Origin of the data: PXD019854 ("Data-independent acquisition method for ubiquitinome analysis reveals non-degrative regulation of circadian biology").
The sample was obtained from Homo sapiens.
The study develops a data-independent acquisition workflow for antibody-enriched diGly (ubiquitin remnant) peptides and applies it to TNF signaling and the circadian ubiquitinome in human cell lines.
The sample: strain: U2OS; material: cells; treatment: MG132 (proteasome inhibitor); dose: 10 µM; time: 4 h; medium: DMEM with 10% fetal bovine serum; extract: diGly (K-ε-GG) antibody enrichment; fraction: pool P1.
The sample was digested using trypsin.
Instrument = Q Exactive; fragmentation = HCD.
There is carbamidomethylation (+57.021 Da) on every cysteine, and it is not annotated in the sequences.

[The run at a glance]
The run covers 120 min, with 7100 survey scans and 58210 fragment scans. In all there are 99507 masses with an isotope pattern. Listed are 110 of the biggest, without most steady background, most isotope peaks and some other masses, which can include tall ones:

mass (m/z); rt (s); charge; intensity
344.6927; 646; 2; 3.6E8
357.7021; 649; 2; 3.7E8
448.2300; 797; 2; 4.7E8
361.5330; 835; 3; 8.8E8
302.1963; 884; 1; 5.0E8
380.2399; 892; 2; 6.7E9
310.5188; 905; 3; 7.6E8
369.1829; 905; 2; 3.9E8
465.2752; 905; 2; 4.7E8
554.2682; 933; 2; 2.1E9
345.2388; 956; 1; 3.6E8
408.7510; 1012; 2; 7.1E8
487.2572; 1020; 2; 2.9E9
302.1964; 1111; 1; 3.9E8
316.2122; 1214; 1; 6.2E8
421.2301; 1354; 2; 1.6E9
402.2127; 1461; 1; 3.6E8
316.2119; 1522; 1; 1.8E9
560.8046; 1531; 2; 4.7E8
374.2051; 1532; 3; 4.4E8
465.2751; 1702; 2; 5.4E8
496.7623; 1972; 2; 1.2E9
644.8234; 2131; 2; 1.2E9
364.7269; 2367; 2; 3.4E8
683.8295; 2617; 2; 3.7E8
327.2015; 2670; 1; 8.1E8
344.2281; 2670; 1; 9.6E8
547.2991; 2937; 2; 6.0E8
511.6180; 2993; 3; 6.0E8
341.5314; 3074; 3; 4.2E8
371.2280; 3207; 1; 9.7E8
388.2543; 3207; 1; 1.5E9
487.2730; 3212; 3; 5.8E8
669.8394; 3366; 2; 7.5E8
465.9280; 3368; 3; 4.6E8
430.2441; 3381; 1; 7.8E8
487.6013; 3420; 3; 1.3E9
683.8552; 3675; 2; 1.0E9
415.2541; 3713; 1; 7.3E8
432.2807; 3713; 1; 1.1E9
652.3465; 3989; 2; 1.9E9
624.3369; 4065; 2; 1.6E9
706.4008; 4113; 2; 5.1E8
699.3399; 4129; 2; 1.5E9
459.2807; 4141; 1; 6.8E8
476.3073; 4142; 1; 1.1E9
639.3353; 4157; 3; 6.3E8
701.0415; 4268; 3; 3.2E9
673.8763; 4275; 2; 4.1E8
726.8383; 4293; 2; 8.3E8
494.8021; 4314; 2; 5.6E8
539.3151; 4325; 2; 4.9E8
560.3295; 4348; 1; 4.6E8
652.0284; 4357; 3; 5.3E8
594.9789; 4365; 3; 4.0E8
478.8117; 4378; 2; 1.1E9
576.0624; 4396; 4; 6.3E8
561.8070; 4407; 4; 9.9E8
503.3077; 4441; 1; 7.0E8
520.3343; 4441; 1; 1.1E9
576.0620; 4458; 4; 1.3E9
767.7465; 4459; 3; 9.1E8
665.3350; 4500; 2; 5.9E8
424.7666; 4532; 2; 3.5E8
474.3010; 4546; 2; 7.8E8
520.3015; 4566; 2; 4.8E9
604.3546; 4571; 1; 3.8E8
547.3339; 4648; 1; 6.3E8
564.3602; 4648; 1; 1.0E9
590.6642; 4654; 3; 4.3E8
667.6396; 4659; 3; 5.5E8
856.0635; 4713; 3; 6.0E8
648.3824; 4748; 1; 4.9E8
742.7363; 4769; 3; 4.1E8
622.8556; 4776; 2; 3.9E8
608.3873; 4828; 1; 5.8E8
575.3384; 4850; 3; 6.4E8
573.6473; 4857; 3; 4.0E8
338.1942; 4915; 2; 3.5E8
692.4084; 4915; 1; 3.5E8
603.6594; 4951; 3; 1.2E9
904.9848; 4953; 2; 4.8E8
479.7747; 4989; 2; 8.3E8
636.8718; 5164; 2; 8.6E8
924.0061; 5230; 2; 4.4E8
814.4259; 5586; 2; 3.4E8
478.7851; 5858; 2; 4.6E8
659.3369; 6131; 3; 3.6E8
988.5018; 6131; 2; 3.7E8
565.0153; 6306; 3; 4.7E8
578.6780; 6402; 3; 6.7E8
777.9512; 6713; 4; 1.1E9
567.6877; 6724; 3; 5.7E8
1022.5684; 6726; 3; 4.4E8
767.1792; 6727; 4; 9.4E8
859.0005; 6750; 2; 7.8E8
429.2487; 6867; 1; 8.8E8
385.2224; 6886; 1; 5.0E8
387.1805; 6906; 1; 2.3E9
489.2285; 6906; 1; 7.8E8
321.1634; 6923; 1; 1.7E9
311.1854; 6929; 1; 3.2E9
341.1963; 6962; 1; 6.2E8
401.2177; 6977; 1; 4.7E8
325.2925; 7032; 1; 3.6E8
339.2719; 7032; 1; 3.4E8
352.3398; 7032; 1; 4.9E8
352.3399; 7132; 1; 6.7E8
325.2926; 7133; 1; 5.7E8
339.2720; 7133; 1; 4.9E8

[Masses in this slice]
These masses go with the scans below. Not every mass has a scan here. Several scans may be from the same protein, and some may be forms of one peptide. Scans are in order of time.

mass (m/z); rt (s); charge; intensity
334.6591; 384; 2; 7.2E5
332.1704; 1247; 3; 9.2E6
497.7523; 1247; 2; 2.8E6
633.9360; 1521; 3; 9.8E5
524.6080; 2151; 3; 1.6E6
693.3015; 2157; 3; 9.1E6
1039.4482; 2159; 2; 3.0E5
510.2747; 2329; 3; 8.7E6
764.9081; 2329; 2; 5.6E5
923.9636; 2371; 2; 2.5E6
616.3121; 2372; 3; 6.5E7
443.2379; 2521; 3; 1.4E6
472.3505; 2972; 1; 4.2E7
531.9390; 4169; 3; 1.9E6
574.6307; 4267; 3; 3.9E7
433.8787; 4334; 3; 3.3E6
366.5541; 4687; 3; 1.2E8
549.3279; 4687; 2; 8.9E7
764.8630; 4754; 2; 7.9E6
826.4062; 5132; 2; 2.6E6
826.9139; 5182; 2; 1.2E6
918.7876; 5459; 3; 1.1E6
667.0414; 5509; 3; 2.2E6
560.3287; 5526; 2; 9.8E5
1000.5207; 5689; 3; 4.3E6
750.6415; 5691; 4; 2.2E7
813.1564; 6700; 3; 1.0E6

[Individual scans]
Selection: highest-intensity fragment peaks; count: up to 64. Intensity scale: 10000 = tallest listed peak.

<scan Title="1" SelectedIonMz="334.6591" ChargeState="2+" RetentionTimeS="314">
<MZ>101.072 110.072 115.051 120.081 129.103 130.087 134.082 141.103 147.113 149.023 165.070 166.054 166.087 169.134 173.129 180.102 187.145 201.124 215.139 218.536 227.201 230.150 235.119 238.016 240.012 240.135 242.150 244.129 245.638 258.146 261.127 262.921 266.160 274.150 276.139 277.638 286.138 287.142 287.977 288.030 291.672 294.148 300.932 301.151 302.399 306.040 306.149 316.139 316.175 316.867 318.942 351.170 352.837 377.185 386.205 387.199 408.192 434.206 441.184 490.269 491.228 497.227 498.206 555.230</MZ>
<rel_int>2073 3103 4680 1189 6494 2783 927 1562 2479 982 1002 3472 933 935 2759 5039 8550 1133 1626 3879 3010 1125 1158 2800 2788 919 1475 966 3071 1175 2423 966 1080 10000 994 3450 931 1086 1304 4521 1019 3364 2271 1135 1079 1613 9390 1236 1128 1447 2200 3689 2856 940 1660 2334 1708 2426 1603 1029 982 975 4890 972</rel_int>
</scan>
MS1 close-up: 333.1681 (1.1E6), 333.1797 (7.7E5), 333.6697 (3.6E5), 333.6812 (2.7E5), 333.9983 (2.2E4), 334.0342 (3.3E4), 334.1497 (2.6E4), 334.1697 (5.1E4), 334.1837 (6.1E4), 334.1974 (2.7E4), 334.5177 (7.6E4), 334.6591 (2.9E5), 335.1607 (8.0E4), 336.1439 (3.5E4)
Fragment annotation: nothing assigned
Sequence: not identified

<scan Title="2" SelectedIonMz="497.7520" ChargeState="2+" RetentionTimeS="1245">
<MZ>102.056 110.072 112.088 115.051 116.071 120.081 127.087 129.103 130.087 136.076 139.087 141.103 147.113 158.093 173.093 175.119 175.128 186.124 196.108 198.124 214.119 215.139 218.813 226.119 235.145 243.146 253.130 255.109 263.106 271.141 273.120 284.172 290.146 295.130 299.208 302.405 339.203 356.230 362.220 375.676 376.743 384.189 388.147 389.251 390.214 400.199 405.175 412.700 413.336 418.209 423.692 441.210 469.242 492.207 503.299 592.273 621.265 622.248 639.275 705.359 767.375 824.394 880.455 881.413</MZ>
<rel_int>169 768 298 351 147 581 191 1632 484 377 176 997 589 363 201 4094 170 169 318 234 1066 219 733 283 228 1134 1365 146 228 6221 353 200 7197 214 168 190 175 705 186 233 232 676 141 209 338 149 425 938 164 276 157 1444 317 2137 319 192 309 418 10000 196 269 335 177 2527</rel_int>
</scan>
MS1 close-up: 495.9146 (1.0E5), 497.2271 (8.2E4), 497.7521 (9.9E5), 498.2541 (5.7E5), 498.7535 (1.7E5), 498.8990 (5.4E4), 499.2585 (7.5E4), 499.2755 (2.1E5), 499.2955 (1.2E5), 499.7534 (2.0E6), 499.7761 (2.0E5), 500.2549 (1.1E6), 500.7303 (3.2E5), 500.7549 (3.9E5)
Fragment annotation: 175.119 = y1 +R, 290.146 = y2 +D, 405.175 = y3 +D, 492.207 = y4 +S, 639.275 = y5 +F, 881.413 = y6 +K(+114.04), 441.210 = y6++, 356.230 = b2 +IK(+114.04), 503.299 = b3 +F, 705.359 = b5 +SD, 158.093 = y1-NH3, 273.120 = y2-NH3, 388.147 = y3-NH3, 621.265 = y5-H2O, 622.248 = y5-NH3, 339.203 = b2-NH3, 362.220 = K(+114.04)F-CO internal, 390.214 = K(+114.04)F internal, 592.273 = K(+114.04)FSD internal, 112.088 = Imm-R-NH3, 120.081 = Imm-F
Sequence: IK(+114.04)FSDDR [0.95]
From: Putative RNA-binding protein Luc7-like 2 (LUC7L2, Q9Y383)

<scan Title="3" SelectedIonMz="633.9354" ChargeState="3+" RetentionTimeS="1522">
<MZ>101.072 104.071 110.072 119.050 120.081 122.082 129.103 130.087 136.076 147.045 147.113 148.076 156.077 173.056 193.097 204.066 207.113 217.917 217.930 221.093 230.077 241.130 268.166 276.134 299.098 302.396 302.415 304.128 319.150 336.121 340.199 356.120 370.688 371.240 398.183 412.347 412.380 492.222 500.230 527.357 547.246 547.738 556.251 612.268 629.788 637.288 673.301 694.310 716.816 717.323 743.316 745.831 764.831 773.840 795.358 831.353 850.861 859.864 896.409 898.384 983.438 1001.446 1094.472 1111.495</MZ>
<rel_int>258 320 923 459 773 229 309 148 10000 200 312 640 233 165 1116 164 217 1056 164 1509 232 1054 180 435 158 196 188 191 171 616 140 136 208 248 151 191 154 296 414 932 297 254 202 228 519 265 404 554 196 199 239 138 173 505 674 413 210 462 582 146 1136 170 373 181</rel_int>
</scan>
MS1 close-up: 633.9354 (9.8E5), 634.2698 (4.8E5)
Fragment annotation: nothing assigned
Sequence: unknown

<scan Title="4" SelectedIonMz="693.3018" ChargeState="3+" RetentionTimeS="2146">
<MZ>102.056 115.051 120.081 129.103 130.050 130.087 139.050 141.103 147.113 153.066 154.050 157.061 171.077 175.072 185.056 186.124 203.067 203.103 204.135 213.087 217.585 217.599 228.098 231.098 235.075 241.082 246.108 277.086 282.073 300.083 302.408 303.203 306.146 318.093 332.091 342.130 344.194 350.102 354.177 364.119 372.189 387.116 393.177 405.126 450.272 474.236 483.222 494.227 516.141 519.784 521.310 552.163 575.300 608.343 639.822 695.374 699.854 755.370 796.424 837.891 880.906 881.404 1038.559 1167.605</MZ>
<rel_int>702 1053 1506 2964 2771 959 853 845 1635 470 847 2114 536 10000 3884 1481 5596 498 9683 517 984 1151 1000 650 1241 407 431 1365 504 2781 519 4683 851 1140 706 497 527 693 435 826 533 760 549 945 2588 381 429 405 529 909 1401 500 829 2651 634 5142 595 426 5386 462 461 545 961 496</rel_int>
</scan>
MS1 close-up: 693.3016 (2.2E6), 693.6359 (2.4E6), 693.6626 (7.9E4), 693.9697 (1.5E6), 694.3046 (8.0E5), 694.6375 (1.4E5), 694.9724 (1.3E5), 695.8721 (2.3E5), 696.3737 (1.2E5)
Fragment annotation: 147.113 = y1 +K, 204.135 = y2 +G, 303.203 = y3 +V, 450.272 = y4 +F, 521.310 = y5 +A, 608.343 = y6 +S, 695.374 = y7 +S, 796.424 = y8 +T, 1038.559 = y9 +K(+114.04), 519.784 = y9++, 1167.605 = y10 +E, 880.906 = y15++, 203.067 = b2 +DS, 318.093 = b3 +D, 405.126 = b4 +S, 552.163 = b5 +M(+15.99), 129.103 = y1-H2O, 130.087 = y1-NH3, 186.124 = y2-H2O, 575.300 = y10-H2O++, 639.822 = y11-H2O++, 185.056 = b2-H2O, 300.083 = b3-H2O, 387.116 = b4-H2O, 175.072 = a2, 203.103 = ET-CO internal, 213.087 = ET-H2O internal, 228.098 = SSA-H2O internal, 231.098 = ET internal, 235.075 = SM(+15.99) internal, 246.108 = SSA internal, 277.086 = M(+15.99)E internal, 306.146 = SAF internal, 332.091 = DSM(+15.99)-H2O internal, 344.194 = K(+114.04)T internal, 350.102 = DSM(+15.99) internal, 354.177 = EK(+114.04)-H2O internal, 364.119 = SM(+15.99)E internal, 372.189 = EK(+114.04) internal, 393.177 = SSAF internal, 102.056 = Imm-E, 120.081 = Imm-F, 881.404 = y15++ iso1
Sequence: DSDSM(+15.99)ETEEK(+114.04)TSSAFVGK [0.99]
From: 26S proteasome non-ATPase regulatory subunit 1 (PSMD1, Q99460)

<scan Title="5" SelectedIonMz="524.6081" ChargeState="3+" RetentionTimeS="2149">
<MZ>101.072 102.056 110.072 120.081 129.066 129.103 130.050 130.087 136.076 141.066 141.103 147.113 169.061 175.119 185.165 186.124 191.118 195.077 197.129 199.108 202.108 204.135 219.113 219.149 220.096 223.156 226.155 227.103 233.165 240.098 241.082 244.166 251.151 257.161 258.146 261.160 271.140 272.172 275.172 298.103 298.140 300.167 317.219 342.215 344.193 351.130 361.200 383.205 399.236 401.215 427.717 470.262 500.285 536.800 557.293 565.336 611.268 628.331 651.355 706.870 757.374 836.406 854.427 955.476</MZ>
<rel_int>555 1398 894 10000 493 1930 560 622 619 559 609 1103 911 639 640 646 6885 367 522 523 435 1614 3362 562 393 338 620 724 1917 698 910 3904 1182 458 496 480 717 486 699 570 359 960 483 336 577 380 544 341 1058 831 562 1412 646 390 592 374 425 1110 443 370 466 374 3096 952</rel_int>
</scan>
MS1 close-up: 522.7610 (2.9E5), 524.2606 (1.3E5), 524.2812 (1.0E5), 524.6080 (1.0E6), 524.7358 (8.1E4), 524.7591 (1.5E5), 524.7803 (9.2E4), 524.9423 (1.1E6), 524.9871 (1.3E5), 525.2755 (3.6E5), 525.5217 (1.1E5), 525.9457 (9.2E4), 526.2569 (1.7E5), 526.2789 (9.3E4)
Fragment annotation: 147.113 = y1 +K, 244.166 = y2 +P, 470.262 = y4 +PE, 557.293 = y5 +S, 628.331 = y6 +A, 757.374 = y7 +E, 854.427 = y8 +P, 427.717 = y8++, 955.476 = y9 +T, 219.113 = b2 +AF, 129.103 = y1-H2O, 130.087 = y1-NH3, 226.155 = y2-H2O, 191.118 = a2, 199.108 = TP internal, 227.103 = PE internal, 272.172 = GK(+114.04)-CO internal, 298.140 = PEA internal, 300.167 = GK(+114.04) internal, 344.193 = K(+114.04)T internal, 383.205 = GK(+114.04)T-H2O internal, 399.236 = VGK(+114.04) internal, 401.215 = GK(+114.04)T internal, 500.285 = VGK(+114.04)T internal, 611.268 = PEASPE internal, 102.056 = Imm-E, 120.081 = Imm-F
Sequence: AFVGK(+114.04)TPEASPEPK [0.99]
From: 26S proteasome non-ATPase regulatory subunit 1 (PSMD1, Q99460)

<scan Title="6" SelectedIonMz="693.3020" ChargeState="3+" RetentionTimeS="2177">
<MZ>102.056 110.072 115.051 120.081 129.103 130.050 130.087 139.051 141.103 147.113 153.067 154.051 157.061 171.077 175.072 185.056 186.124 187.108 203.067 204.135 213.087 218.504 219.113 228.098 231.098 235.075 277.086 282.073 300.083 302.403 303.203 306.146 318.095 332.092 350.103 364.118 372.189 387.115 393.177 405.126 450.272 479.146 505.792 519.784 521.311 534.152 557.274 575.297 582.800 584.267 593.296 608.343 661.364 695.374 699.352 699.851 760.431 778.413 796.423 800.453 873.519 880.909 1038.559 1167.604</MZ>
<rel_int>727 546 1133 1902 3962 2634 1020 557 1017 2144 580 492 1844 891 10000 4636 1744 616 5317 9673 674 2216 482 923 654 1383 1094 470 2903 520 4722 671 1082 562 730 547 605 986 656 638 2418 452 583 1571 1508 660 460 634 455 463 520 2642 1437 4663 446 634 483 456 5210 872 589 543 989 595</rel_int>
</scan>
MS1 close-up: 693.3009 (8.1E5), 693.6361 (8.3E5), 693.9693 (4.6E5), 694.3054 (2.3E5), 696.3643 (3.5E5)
Same precursor as scan 4. Recurring here: scan 4's y5, y6, y7, y8, y9, y9++, y10 and y15++.
Fragment annotation: 147.113 = y1 +K, 204.135 = y2 +G, 303.203 = y3 +V, 450.272 = y4 +F, 521.311 = y5 +A, 608.343 = y6 +S, 695.374 = y7 +S, 796.423 = y8 +T, 1038.559 = y9 +K(+114.04), 519.784 = y9++, 1167.604 = y10 +E, 699.352 = y12++ +TE, 880.909 = y15++ +SM(+15.99)E, 203.067 = b2 +DS, 318.095 = b3 +D, 405.126 = b4 +S, 129.103 = y1-H2O, 130.087 = y1-NH3, 186.124 = y2-H2O, 187.108 = y2-NH3, 778.413 = y8-H2O, 575.297 = y10-H2O++, 185.056 = b2-H2O, 300.083 = b3-H2O, 387.115 = b4-H2O, 534.152 = b5-H2O, 175.072 = a2, 213.087 = ET-H2O internal, 219.113 = AF internal, 231.098 = ET internal, 235.075 = SM(+15.99) internal, 277.086 = M(+15.99)E internal, 306.146 = SAF internal, 332.092 = DSM(+15.99)-H2O internal, 350.103 = DSM(+15.99) internal, 364.118 = SM(+15.99)E internal, 372.189 = EK(+114.04) internal, 393.177 = SSAF internal, 479.146 = DSM(+15.99)E internal, 102.056 = Imm-E, 120.081 = Imm-F, 699.851 = y12++ iso1
Sequence: DSDSM(+15.99)ETEEK(+114.04)TSSAFVGK [0.99]
From: 26S proteasome non-ATPase regulatory subunit 1 (PSMD1, Q99460)

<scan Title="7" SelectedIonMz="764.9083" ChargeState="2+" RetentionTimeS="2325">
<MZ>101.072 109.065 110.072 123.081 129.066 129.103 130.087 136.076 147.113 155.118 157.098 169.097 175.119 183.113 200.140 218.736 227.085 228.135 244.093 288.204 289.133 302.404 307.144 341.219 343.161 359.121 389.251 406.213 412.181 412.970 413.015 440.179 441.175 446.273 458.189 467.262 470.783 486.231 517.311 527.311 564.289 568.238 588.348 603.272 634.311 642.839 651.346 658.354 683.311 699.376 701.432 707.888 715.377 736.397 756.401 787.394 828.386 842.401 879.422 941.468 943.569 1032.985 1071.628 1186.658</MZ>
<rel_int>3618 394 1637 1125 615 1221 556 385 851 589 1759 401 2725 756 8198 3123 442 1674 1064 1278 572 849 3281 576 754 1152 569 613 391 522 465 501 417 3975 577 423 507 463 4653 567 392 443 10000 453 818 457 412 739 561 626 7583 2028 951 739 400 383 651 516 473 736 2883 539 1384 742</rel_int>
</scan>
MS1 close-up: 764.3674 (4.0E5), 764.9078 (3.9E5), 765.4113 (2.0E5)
Fragment annotation: 175.119 = y1 +R, 288.204 = y2 +L, 389.251 = y3 +T, 446.273 = y4 +G, 517.311 = y5 +A, 588.348 = y6 +A, 701.432 = y7 +I, 943.569 = y8 +K(+114.04), 1071.628 = y9 +Q, 1186.658 = y10 +D, 651.346 = y11++ +D, 715.377 = y13++ +GA, 157.098 = b2 +VG, 228.135 = b3 +A, 343.161 = b4 +D, 458.189 = b5 +D, 828.386 = b7 +QK(+114.04), 941.468 = b8 +I, 527.311 = y9-H2O++, 440.179 = b5-H2O, 568.238 = b6-H2O, 129.103 = a2, 200.140 = a3, 756.401 = prec-NH3++, 129.066 = GA internal, 244.093 = DQ internal, 359.121 = DDQ internal, 486.231 = DQK(+114.04) internal, 101.072 = Imm-Q
Sequence: VGADDQK(+114.04)IAAGTLR [0.99]
From: Diphthine methyl ester synthase (DPH5, Q9H2P9)

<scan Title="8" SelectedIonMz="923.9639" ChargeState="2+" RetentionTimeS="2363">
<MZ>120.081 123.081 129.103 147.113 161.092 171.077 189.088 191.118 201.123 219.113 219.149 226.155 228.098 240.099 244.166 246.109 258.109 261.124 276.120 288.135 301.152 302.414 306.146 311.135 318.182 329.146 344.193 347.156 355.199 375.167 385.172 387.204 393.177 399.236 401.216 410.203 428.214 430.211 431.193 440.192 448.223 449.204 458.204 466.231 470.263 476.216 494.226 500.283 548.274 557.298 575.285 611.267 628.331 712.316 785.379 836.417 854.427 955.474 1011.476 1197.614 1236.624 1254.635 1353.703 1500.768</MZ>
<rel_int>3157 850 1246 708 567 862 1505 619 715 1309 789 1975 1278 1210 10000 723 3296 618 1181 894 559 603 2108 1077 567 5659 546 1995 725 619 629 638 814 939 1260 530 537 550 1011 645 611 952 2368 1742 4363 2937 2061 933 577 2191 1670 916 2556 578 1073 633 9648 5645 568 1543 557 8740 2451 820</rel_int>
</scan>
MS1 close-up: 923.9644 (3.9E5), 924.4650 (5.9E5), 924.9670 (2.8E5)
Against scan 5, the neutral mass is about 275.11 Da heavier. Recurring here: that scan's y1, y2, y4, y5, y6, y8 and y9. Shifted by that mass: scan 5's b2 to 494.226 (b5 here).
Fragment annotation: 147.113 = y1 +K, 244.166 = y2 +P, 470.263 = y4 +PE, 557.298 = y5 +S, 628.331 = y6 +A, 854.427 = y8 +PE, 955.474 = y9 +T, 1197.614 = y10 +K(+114.04), 1254.635 = y11 +G, 1353.703 = y12 +V, 1500.768 = y13 +F, 189.088 = b2 +TS, 276.120 = b3 +S, 347.156 = b4 +A, 494.226 = b5 +F, 129.103 = y1-H2O, 226.155 = y2-H2O, 355.199 = y3-H2O, 836.417 = y8-H2O, 1236.624 = y11-H2O, 171.077 = b2-H2O, 258.109 = b3-H2O, 329.146 = b4-H2O, 476.216 = b5-H2O, 575.285 = b6-H2O, 161.092 = a2, 466.231 = a5, 191.118 = AF-CO internal, 219.113 = AF internal, 228.098 = SSA-H2O internal, 246.109 = SSA internal, 288.135 = SAF-H2O internal, 306.146 = SAF internal, 318.182 = AFV internal, 344.193 = K(+114.04)T internal, 385.172 = PEAS internal, 393.177 = SSAF internal, 399.236 = VGK(+114.04) internal, 401.216 = GK(+114.04)T internal, 500.283 = VGK(+114.04)T internal, 611.267 = PEASPE internal, 120.081 = Imm-F
Sequence: TSSAFVGK(+114.04)TPEASPEPK [0.99]
From: 26S proteasome non-ATPase regulatory subunit 1 (PSMD1, Q99460)

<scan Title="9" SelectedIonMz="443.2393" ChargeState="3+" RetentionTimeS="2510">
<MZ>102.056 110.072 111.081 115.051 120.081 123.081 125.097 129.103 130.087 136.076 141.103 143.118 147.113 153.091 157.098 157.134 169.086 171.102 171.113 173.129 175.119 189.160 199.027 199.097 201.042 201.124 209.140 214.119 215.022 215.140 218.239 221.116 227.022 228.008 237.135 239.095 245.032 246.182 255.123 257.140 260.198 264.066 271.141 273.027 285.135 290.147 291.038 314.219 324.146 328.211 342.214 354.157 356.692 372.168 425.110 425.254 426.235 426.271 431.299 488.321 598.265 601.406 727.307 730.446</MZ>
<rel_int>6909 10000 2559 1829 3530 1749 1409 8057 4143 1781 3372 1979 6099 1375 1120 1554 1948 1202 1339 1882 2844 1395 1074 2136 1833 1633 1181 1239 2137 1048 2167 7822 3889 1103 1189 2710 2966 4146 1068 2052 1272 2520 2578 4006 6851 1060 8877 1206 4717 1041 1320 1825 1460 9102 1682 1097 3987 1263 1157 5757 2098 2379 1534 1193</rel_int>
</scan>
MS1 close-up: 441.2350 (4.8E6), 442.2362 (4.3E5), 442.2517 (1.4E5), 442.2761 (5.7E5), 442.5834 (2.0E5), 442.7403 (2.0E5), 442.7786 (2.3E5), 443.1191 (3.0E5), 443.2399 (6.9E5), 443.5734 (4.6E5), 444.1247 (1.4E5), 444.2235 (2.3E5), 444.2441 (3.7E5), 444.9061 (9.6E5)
Fragment annotation: 147.113 = y1 +K, 246.182 = y2 +V, 488.321 = y3 +K(+114.04), 601.406 = y4 +L, 730.446 = y5 +E, 285.135 = b2 +HF, 372.168 = b3 +S, 598.265 = b5 +PE, 727.307 = b6 +E, 129.103 = y1-H2O, 130.087 = y1-NH3, 354.157 = b3-H2O, 257.140 = a2, 102.056 = Imm-E, 110.072 = Imm-H, 120.081 = Imm-F
Sequence: HFSPEELK(+114.04)VK [0.99]
From: Alpha-crystallin B chain (CRYAB, P02511)

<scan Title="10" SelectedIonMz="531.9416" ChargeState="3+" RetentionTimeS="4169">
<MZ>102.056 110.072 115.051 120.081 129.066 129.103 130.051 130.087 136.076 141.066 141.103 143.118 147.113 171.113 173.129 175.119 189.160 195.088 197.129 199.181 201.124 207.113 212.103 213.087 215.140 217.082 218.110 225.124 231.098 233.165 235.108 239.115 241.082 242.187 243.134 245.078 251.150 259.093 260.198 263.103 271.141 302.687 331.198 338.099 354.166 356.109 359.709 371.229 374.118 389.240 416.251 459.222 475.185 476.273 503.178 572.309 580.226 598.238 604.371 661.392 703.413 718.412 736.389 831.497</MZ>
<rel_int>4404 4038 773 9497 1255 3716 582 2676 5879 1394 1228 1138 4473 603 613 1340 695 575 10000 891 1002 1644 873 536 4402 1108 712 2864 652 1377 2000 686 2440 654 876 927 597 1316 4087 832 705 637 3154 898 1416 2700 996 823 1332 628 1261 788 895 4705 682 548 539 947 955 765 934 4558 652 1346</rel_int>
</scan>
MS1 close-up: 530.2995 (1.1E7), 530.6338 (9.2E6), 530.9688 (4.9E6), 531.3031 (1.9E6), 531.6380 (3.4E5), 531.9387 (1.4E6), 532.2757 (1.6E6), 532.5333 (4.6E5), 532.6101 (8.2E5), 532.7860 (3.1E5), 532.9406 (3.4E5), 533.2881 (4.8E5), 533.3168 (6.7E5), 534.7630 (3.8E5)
Fragment annotation: 147.113 = y1 +K, 260.198 = y2 +L, 389.240 = y3 +E, 476.273 = y4 +S, 718.412 = y5 +K(+114.04), 359.709 = y5++, 831.497 = y6 +I, 416.251 = y6++, 243.134 = b2 +EL, 129.103 = y1-H2O, 130.087 = y1-NH3, 242.187 = y2-H2O, 371.229 = y3-H2O, 225.124 = b2-H2O, 354.166 = b3-H2O, 598.238 = b5-H2O, 102.056 = a1, 215.140 = a2, 217.082 = SE internal, 231.098 = EE-CO internal, 235.108 = DF-CO internal, 241.082 = EE-H2O internal, 245.078 = ED internal, 259.093 = EE internal, 263.103 = DF internal, 356.109 = EED-H2O internal, 374.118 = EED internal, 459.222 = K(+114.04)SE internal, 572.309 = IK(+114.04)SE internal, 120.081 = Imm-F
Sequence: ELEEDFIK(+114.04)SELK [0.99]
From: Coactosin-like protein (COTL1, Q14019)

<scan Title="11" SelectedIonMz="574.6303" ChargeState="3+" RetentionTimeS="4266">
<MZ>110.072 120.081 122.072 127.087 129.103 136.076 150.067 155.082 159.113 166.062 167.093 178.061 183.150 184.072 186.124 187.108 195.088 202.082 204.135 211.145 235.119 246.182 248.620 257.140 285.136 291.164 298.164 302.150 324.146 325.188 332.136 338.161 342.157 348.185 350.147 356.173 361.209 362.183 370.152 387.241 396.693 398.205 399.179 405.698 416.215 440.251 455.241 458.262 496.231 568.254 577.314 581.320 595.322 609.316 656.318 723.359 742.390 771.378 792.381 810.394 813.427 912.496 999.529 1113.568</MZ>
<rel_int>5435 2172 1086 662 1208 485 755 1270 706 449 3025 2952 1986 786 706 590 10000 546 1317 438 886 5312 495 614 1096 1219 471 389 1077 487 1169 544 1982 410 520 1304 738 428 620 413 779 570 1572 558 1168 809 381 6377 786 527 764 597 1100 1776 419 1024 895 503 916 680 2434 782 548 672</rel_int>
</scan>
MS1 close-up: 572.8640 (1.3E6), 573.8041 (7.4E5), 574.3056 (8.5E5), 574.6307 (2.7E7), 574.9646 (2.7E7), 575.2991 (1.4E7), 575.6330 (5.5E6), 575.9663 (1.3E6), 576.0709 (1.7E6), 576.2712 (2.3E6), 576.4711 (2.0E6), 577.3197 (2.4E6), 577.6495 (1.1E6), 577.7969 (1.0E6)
Fragment annotation: nothing assigned
Sequence: no peptide assigned

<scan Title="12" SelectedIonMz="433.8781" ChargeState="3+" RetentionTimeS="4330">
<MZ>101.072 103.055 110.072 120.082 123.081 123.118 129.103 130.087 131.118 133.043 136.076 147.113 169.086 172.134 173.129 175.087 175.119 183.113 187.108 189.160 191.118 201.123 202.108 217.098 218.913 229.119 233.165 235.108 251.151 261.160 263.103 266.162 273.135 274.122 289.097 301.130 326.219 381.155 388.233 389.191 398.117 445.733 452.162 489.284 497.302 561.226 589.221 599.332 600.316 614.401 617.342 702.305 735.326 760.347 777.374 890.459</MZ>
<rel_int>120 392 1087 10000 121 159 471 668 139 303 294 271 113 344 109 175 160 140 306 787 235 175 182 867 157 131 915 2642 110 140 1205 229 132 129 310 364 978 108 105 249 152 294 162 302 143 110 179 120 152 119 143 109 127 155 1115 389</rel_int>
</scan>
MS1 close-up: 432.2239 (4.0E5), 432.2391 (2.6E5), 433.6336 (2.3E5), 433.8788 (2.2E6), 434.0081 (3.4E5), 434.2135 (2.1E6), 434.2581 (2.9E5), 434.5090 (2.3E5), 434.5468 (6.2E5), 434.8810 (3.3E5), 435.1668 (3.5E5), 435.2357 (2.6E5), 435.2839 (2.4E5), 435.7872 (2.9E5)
Fragment annotation: nothing assigned
Sequence: none found

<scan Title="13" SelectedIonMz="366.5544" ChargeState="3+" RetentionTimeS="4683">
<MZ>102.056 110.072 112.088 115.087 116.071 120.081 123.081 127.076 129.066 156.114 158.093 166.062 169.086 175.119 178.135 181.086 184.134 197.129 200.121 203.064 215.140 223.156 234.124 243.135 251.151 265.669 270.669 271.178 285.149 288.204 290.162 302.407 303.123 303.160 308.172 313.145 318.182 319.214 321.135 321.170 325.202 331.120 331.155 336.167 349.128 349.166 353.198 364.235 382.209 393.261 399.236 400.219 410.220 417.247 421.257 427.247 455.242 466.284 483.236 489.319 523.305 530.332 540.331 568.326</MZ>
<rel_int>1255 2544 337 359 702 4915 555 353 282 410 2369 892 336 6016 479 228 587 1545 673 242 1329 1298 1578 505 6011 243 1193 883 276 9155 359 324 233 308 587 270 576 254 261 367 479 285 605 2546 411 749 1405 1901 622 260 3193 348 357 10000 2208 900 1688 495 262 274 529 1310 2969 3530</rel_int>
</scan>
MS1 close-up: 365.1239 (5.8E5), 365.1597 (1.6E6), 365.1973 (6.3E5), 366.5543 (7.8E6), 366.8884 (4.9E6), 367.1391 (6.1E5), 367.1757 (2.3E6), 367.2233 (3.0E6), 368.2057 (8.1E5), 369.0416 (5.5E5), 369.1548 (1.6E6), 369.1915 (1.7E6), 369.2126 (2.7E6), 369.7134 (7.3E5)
Fragment annotation: 175.119 = y1 +R, 288.204 = y2 +I, 417.247 = y3 +E, 530.332 = y4 +I, 265.669 = y4++, 251.151 = b2 +LH, 364.235 = b3 +L, 421.257 = b4 +G, 568.326 = b5 +F, 158.093 = y1-NH3, 271.178 = y2-NH3, 399.236 = y3-H2O, 400.219 = y3-NH3, 200.121 = y3-H2O++, 223.156 = a2, 393.261 = a4, 540.331 = a5, 215.140 = IE-CO internal, 243.135 = IE internal, 308.172 = HLG internal, 318.182 = LGF internal, 455.242 = HLGF internal, 102.056 = Imm-E, 110.072 = Imm-H, 112.088 = Imm-R-NH3, 120.081 = Imm-F
Sequence: LHLGFIEIR [0.99]
From: Putative RNA-binding protein Luc7-like 2 (LUC7L2, Q9Y383)

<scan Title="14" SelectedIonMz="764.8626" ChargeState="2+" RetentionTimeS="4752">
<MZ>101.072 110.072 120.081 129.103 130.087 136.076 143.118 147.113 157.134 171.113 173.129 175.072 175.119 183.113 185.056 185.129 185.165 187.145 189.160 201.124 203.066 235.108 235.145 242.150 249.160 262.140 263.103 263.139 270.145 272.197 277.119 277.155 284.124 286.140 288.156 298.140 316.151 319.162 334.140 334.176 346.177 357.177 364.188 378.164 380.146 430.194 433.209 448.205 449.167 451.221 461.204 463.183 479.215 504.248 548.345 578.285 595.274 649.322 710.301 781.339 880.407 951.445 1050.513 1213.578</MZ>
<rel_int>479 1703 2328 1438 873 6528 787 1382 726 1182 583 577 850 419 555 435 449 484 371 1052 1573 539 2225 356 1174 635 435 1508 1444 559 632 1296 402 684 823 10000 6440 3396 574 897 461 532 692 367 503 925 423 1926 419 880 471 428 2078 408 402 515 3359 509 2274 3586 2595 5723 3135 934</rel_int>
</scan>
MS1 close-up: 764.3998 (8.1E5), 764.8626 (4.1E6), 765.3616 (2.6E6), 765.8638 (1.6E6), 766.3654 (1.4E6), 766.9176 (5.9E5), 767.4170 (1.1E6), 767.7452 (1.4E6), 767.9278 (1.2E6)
Fragment annotation: 147.113 = y1 +K, 262.140 = y2 +D, 319.162 = y3 +G, 448.205 = y4 +E, 595.274 = y5 +F, 710.301 = y6 +D, 781.339 = y7 +A, 880.407 = y8 +V, 951.445 = y9 +A, 1050.513 = y10 +V, 1213.578 = y11 +Y, 203.066 = b2 +DS, 316.151 = b3 +L, 479.215 = b4 +Y, 578.285 = b5 +V, 649.322 = b6 +A, 129.103 = y1-H2O, 130.087 = y1-NH3, 430.194 = y4-H2O, 185.056 = b2-H2O, 298.140 = b3-H2O, 461.204 = b4-H2O, 175.072 = a2, 288.156 = a3, 451.221 = a4, 143.118 = VA-CO internal, 171.113 = VA internal, 173.129 = SL-CO internal, 183.113 = SL-H2O internal, 201.124 = SL internal, 235.108 = DF-CO internal, 235.145 = YV-CO internal, 242.150 = AVA internal, 249.160 = LY-CO internal, 263.103 = DF internal, 263.139 = YV internal, 277.119 = FE internal, 277.155 = LY internal, 286.140 = VAD internal, 334.140 = ADF internal, 334.176 = YVA internal, 346.177 = SLY-H2O internal, 357.177 = AVAD internal, 364.188 = SLY internal, 433.209 = VADF internal, 449.167 = DFEG internal, 463.183 = ADFE internal, 120.081 = Imm-F, 136.076 = Imm-Y
Sequence: DSLYVAVADFEGDK [0.99]
From: SH3 and PX domain-containing protein 2B (SH3PXD2B, A1X283)

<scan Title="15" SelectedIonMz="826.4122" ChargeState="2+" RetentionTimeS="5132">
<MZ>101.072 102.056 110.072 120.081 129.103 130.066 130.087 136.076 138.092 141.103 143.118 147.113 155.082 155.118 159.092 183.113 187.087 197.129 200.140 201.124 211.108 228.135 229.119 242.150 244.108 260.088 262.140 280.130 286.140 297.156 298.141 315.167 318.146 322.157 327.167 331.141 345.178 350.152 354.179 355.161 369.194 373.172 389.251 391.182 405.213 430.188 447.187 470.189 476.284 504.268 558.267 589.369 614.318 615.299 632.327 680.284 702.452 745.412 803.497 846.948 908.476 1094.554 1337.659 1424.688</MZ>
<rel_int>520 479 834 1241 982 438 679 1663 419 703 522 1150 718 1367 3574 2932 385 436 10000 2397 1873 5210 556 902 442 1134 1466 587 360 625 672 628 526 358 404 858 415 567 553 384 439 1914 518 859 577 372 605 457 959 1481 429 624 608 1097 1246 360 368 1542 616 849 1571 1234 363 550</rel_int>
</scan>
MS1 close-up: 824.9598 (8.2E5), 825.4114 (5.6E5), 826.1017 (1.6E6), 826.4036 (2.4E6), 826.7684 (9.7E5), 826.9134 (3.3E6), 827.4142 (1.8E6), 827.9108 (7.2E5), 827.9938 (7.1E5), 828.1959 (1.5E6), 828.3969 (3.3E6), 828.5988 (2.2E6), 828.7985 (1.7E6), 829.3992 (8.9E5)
Fragment annotation: 147.113 = y1 +K, 262.140 = y2 +D, 391.182 = y3 +E, 504.268 = y4 +I, 632.327 = y5 +Q, 745.412 = y6 +I, 908.476 = y7 +Y, 1094.554 = y8 +W, 1337.659 = y10 +GW, 1424.688 = y11 +S, 228.135 = b2 +NL, 315.167 = b3 +S, 558.267 = b5 +GW, 129.103 = y1-H2O, 130.087 = y1-NH3, 373.172 = y3-H2O, 614.318 = y5-H2O, 615.299 = y5-NH3, 211.108 = b2-NH3, 297.156 = b3-H2O, 298.141 = b3-NH3, 354.179 = b4-H2O, 355.161 = b4-NH3, 200.140 = a2, 183.113 = LS-H2O internal, 201.124 = LS internal, 242.150 = IQ internal, 244.108 = GW internal, 322.157 = WY-CO internal, 331.141 = SGW internal, 350.152 = WY internal, 405.213 = YIQ internal, 430.188 = GWW internal, 101.072 = Imm-Q, 102.056 = Imm-E, 136.076 = Imm-Y, 159.092 = Imm-W
Sequence: NLSGWWYIQIEDK [0.99]
From: SH3 and PX domain-containing protein 2B (SH3PXD2B, A1X283)

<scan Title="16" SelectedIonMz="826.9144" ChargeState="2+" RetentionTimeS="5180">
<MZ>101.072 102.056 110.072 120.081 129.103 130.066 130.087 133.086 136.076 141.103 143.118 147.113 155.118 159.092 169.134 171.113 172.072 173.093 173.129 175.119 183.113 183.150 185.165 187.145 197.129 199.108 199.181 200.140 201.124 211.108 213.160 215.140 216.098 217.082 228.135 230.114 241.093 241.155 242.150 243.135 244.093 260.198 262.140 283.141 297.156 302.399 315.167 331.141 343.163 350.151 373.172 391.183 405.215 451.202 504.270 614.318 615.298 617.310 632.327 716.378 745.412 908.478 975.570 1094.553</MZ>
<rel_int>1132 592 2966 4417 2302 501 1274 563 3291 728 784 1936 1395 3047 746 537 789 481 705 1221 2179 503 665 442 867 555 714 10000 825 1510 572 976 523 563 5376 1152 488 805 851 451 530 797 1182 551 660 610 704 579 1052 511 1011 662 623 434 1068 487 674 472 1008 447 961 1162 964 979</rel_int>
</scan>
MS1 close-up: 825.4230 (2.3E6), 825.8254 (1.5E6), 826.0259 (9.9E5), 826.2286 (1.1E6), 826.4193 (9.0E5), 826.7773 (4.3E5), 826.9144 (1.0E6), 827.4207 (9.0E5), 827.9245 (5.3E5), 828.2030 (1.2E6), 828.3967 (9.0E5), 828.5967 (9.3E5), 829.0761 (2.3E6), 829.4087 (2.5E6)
Fragment annotation: 147.113 = y1 +K, 262.140 = y2 +D, 391.183 = y3 +E, 504.270 = y4 +I, 632.327 = y5 +Q, 745.412 = y6 +I, 908.478 = y7 +Y, 1094.553 = y8 +W, 228.135 = b2 +NL, 315.167 = b3 +S, 129.103 = y1-H2O, 130.087 = y1-NH3, 373.172 = y3-H2O, 614.318 = y5-H2O, 615.298 = y5-NH3, 211.108 = b2-NH3, 297.156 = b3-H2O, 200.140 = a2, 173.129 = LS-CO internal, 183.113 = LS-H2O internal, 201.124 = LS internal, 215.140 = IE-CO internal, 242.150 = IQ internal, 243.135 = IE internal, 331.141 = SGW internal, 350.151 = WY internal, 405.215 = YIQ internal, 101.072 = Imm-Q, 102.056 = Imm-E, 136.076 = Imm-Y, 159.092 = Imm-W
Sequence: NLSGWWYIQIEDK via the M+1 peak [0.99]
From: SH3 and PX domain-containing protein 2B (SH3PXD2B, A1X283)

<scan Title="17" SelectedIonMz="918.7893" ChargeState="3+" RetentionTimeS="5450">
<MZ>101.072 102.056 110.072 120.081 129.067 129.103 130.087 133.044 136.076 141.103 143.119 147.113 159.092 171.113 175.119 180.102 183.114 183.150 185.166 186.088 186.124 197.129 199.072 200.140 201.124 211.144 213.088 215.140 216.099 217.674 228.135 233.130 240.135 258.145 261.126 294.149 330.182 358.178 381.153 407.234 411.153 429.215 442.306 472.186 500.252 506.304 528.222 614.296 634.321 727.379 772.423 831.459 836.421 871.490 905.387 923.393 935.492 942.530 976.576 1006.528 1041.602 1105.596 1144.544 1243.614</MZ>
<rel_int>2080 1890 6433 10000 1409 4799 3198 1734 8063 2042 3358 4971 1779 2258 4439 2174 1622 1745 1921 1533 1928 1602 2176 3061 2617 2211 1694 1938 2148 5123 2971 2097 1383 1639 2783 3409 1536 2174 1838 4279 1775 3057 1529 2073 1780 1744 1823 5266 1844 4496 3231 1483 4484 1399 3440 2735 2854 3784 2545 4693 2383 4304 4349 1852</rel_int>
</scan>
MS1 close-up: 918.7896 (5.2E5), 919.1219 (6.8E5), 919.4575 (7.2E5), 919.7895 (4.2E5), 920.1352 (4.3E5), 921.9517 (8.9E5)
Fragment annotation: 147.113 = y1 +K, 294.149 = y2 +M(+15.99), 407.234 = y3 +L, 506.304 = y4 +V, 836.421 = y7 +SQD, 935.492 = y8 +V, 1006.528 = y9 +A, 1105.596 = y10 +V, 923.393 = b6, 129.103 = y1-H2O, 130.087 = y1-NH3, 442.306 = y4-CH4SO, 772.423 = y7-CH4SO, 871.490 = y8-CH4SO, 942.530 = y9-CH4SO, 1041.602 = y10-CH4SO, 905.387 = b6-H2O, 102.056 = a1, 240.135 = AVS-H2O internal, 258.145 = AVS internal, 358.178 = PPY internal, 429.215 = PPYA internal, 500.252 = PPYAA internal, 614.296 = PPYAAN internal, 634.321 = K(+114.04)YDL internal, 101.072 = Imm-Q, 133.044 = Imm-C(cam), 136.076 = Imm-Y
Sequence: ECK(+114.04)YDLPPYAANIVAVSQDVLM(+15.99)K [0.90]
From: Importin-13 (IPO13, O94829)

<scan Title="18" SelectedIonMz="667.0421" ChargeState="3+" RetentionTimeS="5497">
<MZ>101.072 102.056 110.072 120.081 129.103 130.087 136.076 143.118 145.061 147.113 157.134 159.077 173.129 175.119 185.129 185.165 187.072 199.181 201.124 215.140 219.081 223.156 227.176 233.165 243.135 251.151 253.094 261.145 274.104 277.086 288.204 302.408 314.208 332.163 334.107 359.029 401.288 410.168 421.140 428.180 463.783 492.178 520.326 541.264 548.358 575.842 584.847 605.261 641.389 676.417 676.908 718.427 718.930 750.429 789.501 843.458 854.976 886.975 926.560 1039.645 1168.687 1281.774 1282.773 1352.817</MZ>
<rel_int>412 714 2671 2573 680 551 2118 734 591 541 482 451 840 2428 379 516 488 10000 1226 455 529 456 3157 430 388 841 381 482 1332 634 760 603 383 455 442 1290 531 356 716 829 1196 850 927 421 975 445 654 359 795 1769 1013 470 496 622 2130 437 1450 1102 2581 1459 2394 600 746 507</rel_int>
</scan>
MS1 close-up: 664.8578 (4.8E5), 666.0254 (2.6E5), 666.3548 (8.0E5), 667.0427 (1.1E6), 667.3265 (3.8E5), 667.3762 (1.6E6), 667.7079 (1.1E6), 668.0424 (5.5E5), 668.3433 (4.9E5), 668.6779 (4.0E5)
Fragment annotation: 175.119 = y1 +R, 288.204 = y2 +I, 401.288 = y3 +L, 548.358 = y4 +F, 676.417 = y5 +Q, 789.501 = y6 +L, 926.560 = y7 +H, 463.783 = y7++, 1039.645 = y8 +L, 520.326 = y8++, 1168.687 = y9 +E, 584.847 = y9++, 1281.774 = y10 +I, 641.389 = y10++, 1352.817 = y11 +A, 676.908 = y11++, 750.429 = y12++ +M(+15.99), 843.458 = y14++ +GE, 886.975 = y15++ +S, 227.176 = b2 +IL, 314.208 = b3 +S, 575.842 = y9-H2O++, 718.427 = y12-CH4SO++, 854.976 = y15-CH4SO++, 199.181 = a2, 145.061 = SG internal, 157.134 = AI-CO internal, 159.077 = GE-CO internal, 173.129 = LS-CO internal, 185.129 = AI internal, 187.072 = GE internal, 201.124 = LS internal, 215.140 = IE-CO internal, 219.081 = M(+15.99)A internal, 223.156 = LH-CO internal, 243.135 = IE internal, 251.151 = LH internal, 274.104 = SGE internal, 277.086 = EM(+15.99) internal, 332.163 = M(+15.99)AI internal, 334.107 = GEM(+15.99) internal, 421.140 = SGEM(+15.99) internal, 101.072 = Imm-Q, 102.056 = Imm-E, 110.072 = Imm-H, 120.081 = Imm-F, 718.930 = y12-CH4SO++ iso1, 1282.773 = y10 iso1
Sequence: ILSGEM(+15.99)AIELHLQFLIR [0.99]
From: 26S proteasome non-ATPase regulatory subunit 1 (PSMD1, Q99460)

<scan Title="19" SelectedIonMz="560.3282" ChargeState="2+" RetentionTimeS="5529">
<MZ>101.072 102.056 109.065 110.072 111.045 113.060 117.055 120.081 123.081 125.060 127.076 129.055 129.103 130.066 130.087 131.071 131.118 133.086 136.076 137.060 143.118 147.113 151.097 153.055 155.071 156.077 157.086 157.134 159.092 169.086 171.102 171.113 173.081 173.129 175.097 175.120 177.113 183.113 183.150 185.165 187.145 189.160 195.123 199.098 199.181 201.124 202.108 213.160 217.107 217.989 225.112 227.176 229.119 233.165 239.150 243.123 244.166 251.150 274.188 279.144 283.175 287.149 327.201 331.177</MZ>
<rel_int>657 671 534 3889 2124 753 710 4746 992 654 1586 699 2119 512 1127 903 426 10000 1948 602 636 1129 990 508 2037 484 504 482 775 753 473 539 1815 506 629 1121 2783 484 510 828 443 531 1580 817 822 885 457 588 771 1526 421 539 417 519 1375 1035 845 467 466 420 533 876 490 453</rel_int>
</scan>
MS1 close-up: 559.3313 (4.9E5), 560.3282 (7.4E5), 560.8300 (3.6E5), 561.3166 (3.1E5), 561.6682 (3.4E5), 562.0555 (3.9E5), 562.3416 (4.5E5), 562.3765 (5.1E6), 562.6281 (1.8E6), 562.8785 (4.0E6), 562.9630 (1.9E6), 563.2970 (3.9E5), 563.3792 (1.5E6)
Fragment annotation: nothing assigned
Sequence: no peptide assigned

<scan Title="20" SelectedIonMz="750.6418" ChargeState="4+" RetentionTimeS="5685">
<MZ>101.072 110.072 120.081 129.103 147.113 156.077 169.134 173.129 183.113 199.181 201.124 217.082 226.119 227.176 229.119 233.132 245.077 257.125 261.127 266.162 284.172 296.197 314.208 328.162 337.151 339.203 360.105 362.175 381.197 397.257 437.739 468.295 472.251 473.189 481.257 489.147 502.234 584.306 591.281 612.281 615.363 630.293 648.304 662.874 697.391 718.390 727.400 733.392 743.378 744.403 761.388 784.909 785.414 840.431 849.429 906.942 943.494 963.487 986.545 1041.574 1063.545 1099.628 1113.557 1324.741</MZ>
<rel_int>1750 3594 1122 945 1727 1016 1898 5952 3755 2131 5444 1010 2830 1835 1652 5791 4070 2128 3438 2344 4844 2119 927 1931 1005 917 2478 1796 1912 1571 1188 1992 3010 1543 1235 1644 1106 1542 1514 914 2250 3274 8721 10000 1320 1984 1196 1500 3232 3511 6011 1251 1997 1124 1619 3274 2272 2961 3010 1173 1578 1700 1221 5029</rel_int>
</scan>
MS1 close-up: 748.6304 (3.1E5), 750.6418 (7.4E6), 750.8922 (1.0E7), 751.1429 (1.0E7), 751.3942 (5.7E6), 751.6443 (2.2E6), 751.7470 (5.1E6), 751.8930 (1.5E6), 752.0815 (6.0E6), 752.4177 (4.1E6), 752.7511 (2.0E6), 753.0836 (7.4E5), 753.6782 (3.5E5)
Fragment annotation: 147.113 = y1 +K, 284.172 = y2 +H, 397.257 = y3 +L, 468.295 = y4 +A, 615.363 = y5 +F, 744.403 = y6 +E, 986.545 = y7 +K(+114.04), 1099.628 = y8 +L, 1324.741 = y10 +PQ, 662.874 = y10++, 727.400 = y11++ +E, 784.909 = y12++ +D, 849.429 = y13++ +E, 906.942 = y14++ +D, 963.487 = y15++ +L, 1063.545 = y17++ +SL, 261.127 = b2 +M(+15.99)I, 362.175 = b3 +T, 591.281 = b6 +SAA, 648.304 = b7 +G, 761.388 = b8 +I, 129.103 = y1-H2O, 266.162 = y2-H2O, 718.390 = y11-H2O++, 840.431 = y13-H2O++, 502.234 = b5-H2O, 584.306 = b7-CH4SO, 630.293 = b7-H2O, 697.391 = b8-CH4SO, 743.378 = b8-H2O, 943.494 = b10-H2O, 233.132 = a2, 733.392 = a8, 173.129 = IS-CO internal, 183.113 = IS-H2O internal, 199.181 = II-CO internal, 201.124 = IS internal, 217.082 = DE-CO internal, 226.119 = PQ internal, 227.176 = II internal, 229.119 = LD internal, 245.077 = DE internal, 296.197 = IIS-H2O internal, 314.208 = IIS internal, 339.203 = PQL internal, 360.105 = DED internal, 473.189 = LDED internal, 489.147 = DEDE internal, 101.072 = Imm-Q, 110.072 = Imm-H, 120.081 = Imm-F, 785.414 = y12++ iso1
Sequence: M(+15.99)ITSAAGIISLLDEDEPQLK(+114.04)EFALHK [0.99]
From: 26S proteasome non-ATPase regulatory subunit 1 (PSMD1, Q99460)

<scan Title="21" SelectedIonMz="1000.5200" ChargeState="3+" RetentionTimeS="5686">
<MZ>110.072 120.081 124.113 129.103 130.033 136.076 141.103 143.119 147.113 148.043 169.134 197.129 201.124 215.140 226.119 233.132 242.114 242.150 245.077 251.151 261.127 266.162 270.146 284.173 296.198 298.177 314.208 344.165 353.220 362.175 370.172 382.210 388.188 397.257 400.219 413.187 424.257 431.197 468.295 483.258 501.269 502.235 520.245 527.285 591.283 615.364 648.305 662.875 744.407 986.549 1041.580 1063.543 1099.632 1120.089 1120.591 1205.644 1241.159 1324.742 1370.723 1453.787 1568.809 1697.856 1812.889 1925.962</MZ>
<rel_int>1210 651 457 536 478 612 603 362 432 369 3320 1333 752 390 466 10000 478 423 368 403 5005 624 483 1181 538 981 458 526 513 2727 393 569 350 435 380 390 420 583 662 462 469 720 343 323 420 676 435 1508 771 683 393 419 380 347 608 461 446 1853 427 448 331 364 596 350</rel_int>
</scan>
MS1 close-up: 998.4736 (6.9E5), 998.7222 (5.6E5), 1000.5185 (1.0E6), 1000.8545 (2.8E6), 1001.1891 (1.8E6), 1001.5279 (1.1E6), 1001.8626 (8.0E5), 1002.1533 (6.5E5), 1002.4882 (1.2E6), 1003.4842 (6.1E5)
Same neutral mass as scan 20, at another charge and at about the same time. The peaks in common include scan 20's y4, y5, y6, y7, y8, y10, y10++ and y17++.
Fragment annotation: 147.113 = y1 +K, 284.173 = y2 +H, 397.257 = y3 +L, 468.295 = y4 +A, 615.364 = y5 +F, 744.407 = y6 +E, 986.549 = y7 +K(+114.04), 1099.632 = y8 +L, 1324.742 = y10 +PQ, 662.875 = y10++, 1453.787 = y11 +E, 1568.809 = y12 +D, 1697.856 = y13 +E, 1812.889 = y14 +D, 1925.962 = y15 +L, 1063.543 = y17++ +SL, 1120.089 = y18++ +I, 261.127 = b2 +M(+15.99)I, 362.175 = b3 +T, 520.245 = b5 +SA, 591.283 = b6 +A, 648.305 = b7 +G, 129.103 = y1-H2O, 266.162 = y2-H2O, 197.129 = b2-CH4SO, 298.177 = b3-CH4SO, 344.165 = b3-H2O, 431.197 = b4-H2O, 502.235 = b5-H2O, 527.285 = b6-CH4SO, 233.132 = a2, 201.124 = IS internal, 215.140 = IT internal, 226.119 = PQ internal, 242.150 = QL internal, 245.077 = DE internal, 251.151 = LH internal, 296.198 = IIS-H2O internal, 314.208 = IIS internal, 110.072 = Imm-H, 120.081 = Imm-F, 1120.591 = y18++ iso1
Sequence: M(+15.99)ITSAAGIISLLDEDEPQLK(+114.04)EFALHK [0.99]
From: 26S proteasome non-ATPase regulatory subunit 1 (PSMD1, Q99460)

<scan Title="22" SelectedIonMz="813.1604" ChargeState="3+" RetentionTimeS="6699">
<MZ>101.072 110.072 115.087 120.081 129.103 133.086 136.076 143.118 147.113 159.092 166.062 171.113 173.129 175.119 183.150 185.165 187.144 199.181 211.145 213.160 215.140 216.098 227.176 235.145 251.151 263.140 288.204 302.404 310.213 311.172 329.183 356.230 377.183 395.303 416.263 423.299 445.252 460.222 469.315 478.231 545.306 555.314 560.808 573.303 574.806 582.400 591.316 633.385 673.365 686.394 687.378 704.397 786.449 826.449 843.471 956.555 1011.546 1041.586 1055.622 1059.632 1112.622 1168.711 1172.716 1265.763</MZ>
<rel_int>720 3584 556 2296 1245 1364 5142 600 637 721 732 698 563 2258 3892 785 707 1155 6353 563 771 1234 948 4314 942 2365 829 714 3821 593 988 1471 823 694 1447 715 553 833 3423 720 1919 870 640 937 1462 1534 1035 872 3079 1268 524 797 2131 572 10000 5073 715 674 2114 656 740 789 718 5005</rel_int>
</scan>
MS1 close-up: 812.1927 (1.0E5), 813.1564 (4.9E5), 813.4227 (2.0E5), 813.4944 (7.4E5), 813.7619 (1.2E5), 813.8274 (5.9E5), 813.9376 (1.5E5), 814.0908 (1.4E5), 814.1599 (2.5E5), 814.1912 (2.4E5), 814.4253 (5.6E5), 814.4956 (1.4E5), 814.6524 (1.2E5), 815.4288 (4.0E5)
Fragment annotation: 175.119 = y1 +R, 288.204 = y2 +L, 416.263 = y3 +Q, 545.306 = y4 +E, 673.365 = y5 +Q, 786.449 = y6 +L, 843.471 = y7 +G, 956.555 = y8 +L, 1055.622 = y9 +V, 1168.711 = y10 +L, 1265.763 = y11 +P, 633.385 = y11++, 263.140 = b2 +YV, 377.183 = b3 +N, 478.231 = b4 +T, 591.316 = b5 +L, 704.397 = b6 +L, 1059.632 = b8 +K(+114.04)L, 1172.716 = b9 +I, 826.449 = y7-NH3, 460.222 = b4-H2O, 573.303 = b5-H2O, 686.394 = b6-H2O, 687.378 = b6-NH3, 235.145 = a2, 143.118 = LG-CO internal, 171.113 = LG internal, 183.150 = IP-CO internal, 185.165 = LV-CO internal, 187.144 = TL-CO internal, 199.181 = LL-CO internal, 211.145 = IP internal, 213.160 = LV internal, 215.140 = TL internal, 216.098 = NT internal, 227.176 = LL internal, 310.213 = PLV internal, 311.172 = NTL-H2O internal, 329.183 = NTL internal, 356.230 = LK(+114.04) internal, 423.299 = IPLV internal, 469.315 = LLK(+114.04) internal, 582.400 = LLK(+114.04)L internal, 101.072 = Imm-Q, 136.076 = Imm-Y
Sequence: YVNTLLK(+114.04)LIPLVLGLQEQLR [0.99]
From: Importin-13 (IPO13, O94829)

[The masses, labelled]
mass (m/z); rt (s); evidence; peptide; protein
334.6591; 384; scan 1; no label; -
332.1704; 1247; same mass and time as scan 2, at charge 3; IK(+114.04)FSDDR; LUC7L2
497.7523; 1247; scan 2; IK(+114.04)FSDDR; LUC7L2
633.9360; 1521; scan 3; no label; -
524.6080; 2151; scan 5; AFVGK(+114.04)TPEASPEPK; PSMD1
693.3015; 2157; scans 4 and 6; DSDSM(+15.99)ETEEK(+114.04)TSSAFVGK; PSMD1
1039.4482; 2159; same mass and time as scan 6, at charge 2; DSDSM(+15.99)ETEEK(+114.04)TSSAFVGK; PSMD1
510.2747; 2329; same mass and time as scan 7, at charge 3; VGADDQK(+114.04)IAAGTLR; DPH5
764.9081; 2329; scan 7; VGADDQK(+114.04)IAAGTLR; DPH5
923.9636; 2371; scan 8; TSSAFVGK(+114.04)TPEASPEPK; PSMD1
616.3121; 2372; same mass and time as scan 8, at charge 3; TSSAFVGK(+114.04)TPEASPEPK; PSMD1
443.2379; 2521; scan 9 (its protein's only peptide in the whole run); HFSPEELK(+114.04)VK; CRYAB (rests on one peptide)
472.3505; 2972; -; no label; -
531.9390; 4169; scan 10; ELEEDFIK(+114.04)SELK; COTL1
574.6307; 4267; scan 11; no label; -
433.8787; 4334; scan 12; no label; -
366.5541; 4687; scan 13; LHLGFIEIR; LUC7L2
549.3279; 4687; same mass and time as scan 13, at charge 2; LHLGFIEIR; LUC7L2
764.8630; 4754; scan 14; DSLYVAVADFEGDK; SH3PXD2B
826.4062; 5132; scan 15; NLSGWWYIQIEDK; SH3PXD2B
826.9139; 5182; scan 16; NLSGWWYIQIEDK via the M+1 peak; SH3PXD2B
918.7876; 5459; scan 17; ECK(+114.04)YDLPPYAANIVAVSQDVLM(+15.99)K; IPO13
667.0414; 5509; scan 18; ILSGEM(+15.99)AIELHLQFLIR; PSMD1
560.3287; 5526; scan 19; no label; -
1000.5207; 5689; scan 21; M(+15.99)ITSAAGIISLLDEDEPQLK(+114.04)EFALHK; PSMD1
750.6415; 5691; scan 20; M(+15.99)ITSAAGIISLLDEDEPQLK(+114.04)EFALHK; PSMD1
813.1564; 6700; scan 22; YVNTLLK(+114.04)LIPLVLGLQEQLR; IPO13

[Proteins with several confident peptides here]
- Scans 2 and 13: 2 peptides of Putative RNA-binding protein Luc7-like 2 (LUC7L2, Q9Y383). These scans cover residues 28-34 and 214-222 of its 392 residues.
- Scans 4, 5, 6, 8, 18, 20 and 21: 5 peptides of 26S proteasome non-ATPase regulatory subunit 1 (PSMD1, Q99460). These scans cover residues 1-26, 293-319 and 328-344 of its 953 residues.
- Scans 14, 15 and 16: 2 peptides of SH3 and PX domain-containing protein 2B (SH3PXD2B, A1X283). These scans cover residues 401-413 and 852-865 of its 911 residues.
- Scans 17 and 22: 2 peptides of Importin-13 (IPO13, O94829). These scans cover residues 275-294 and 557-579 of its 963 residues.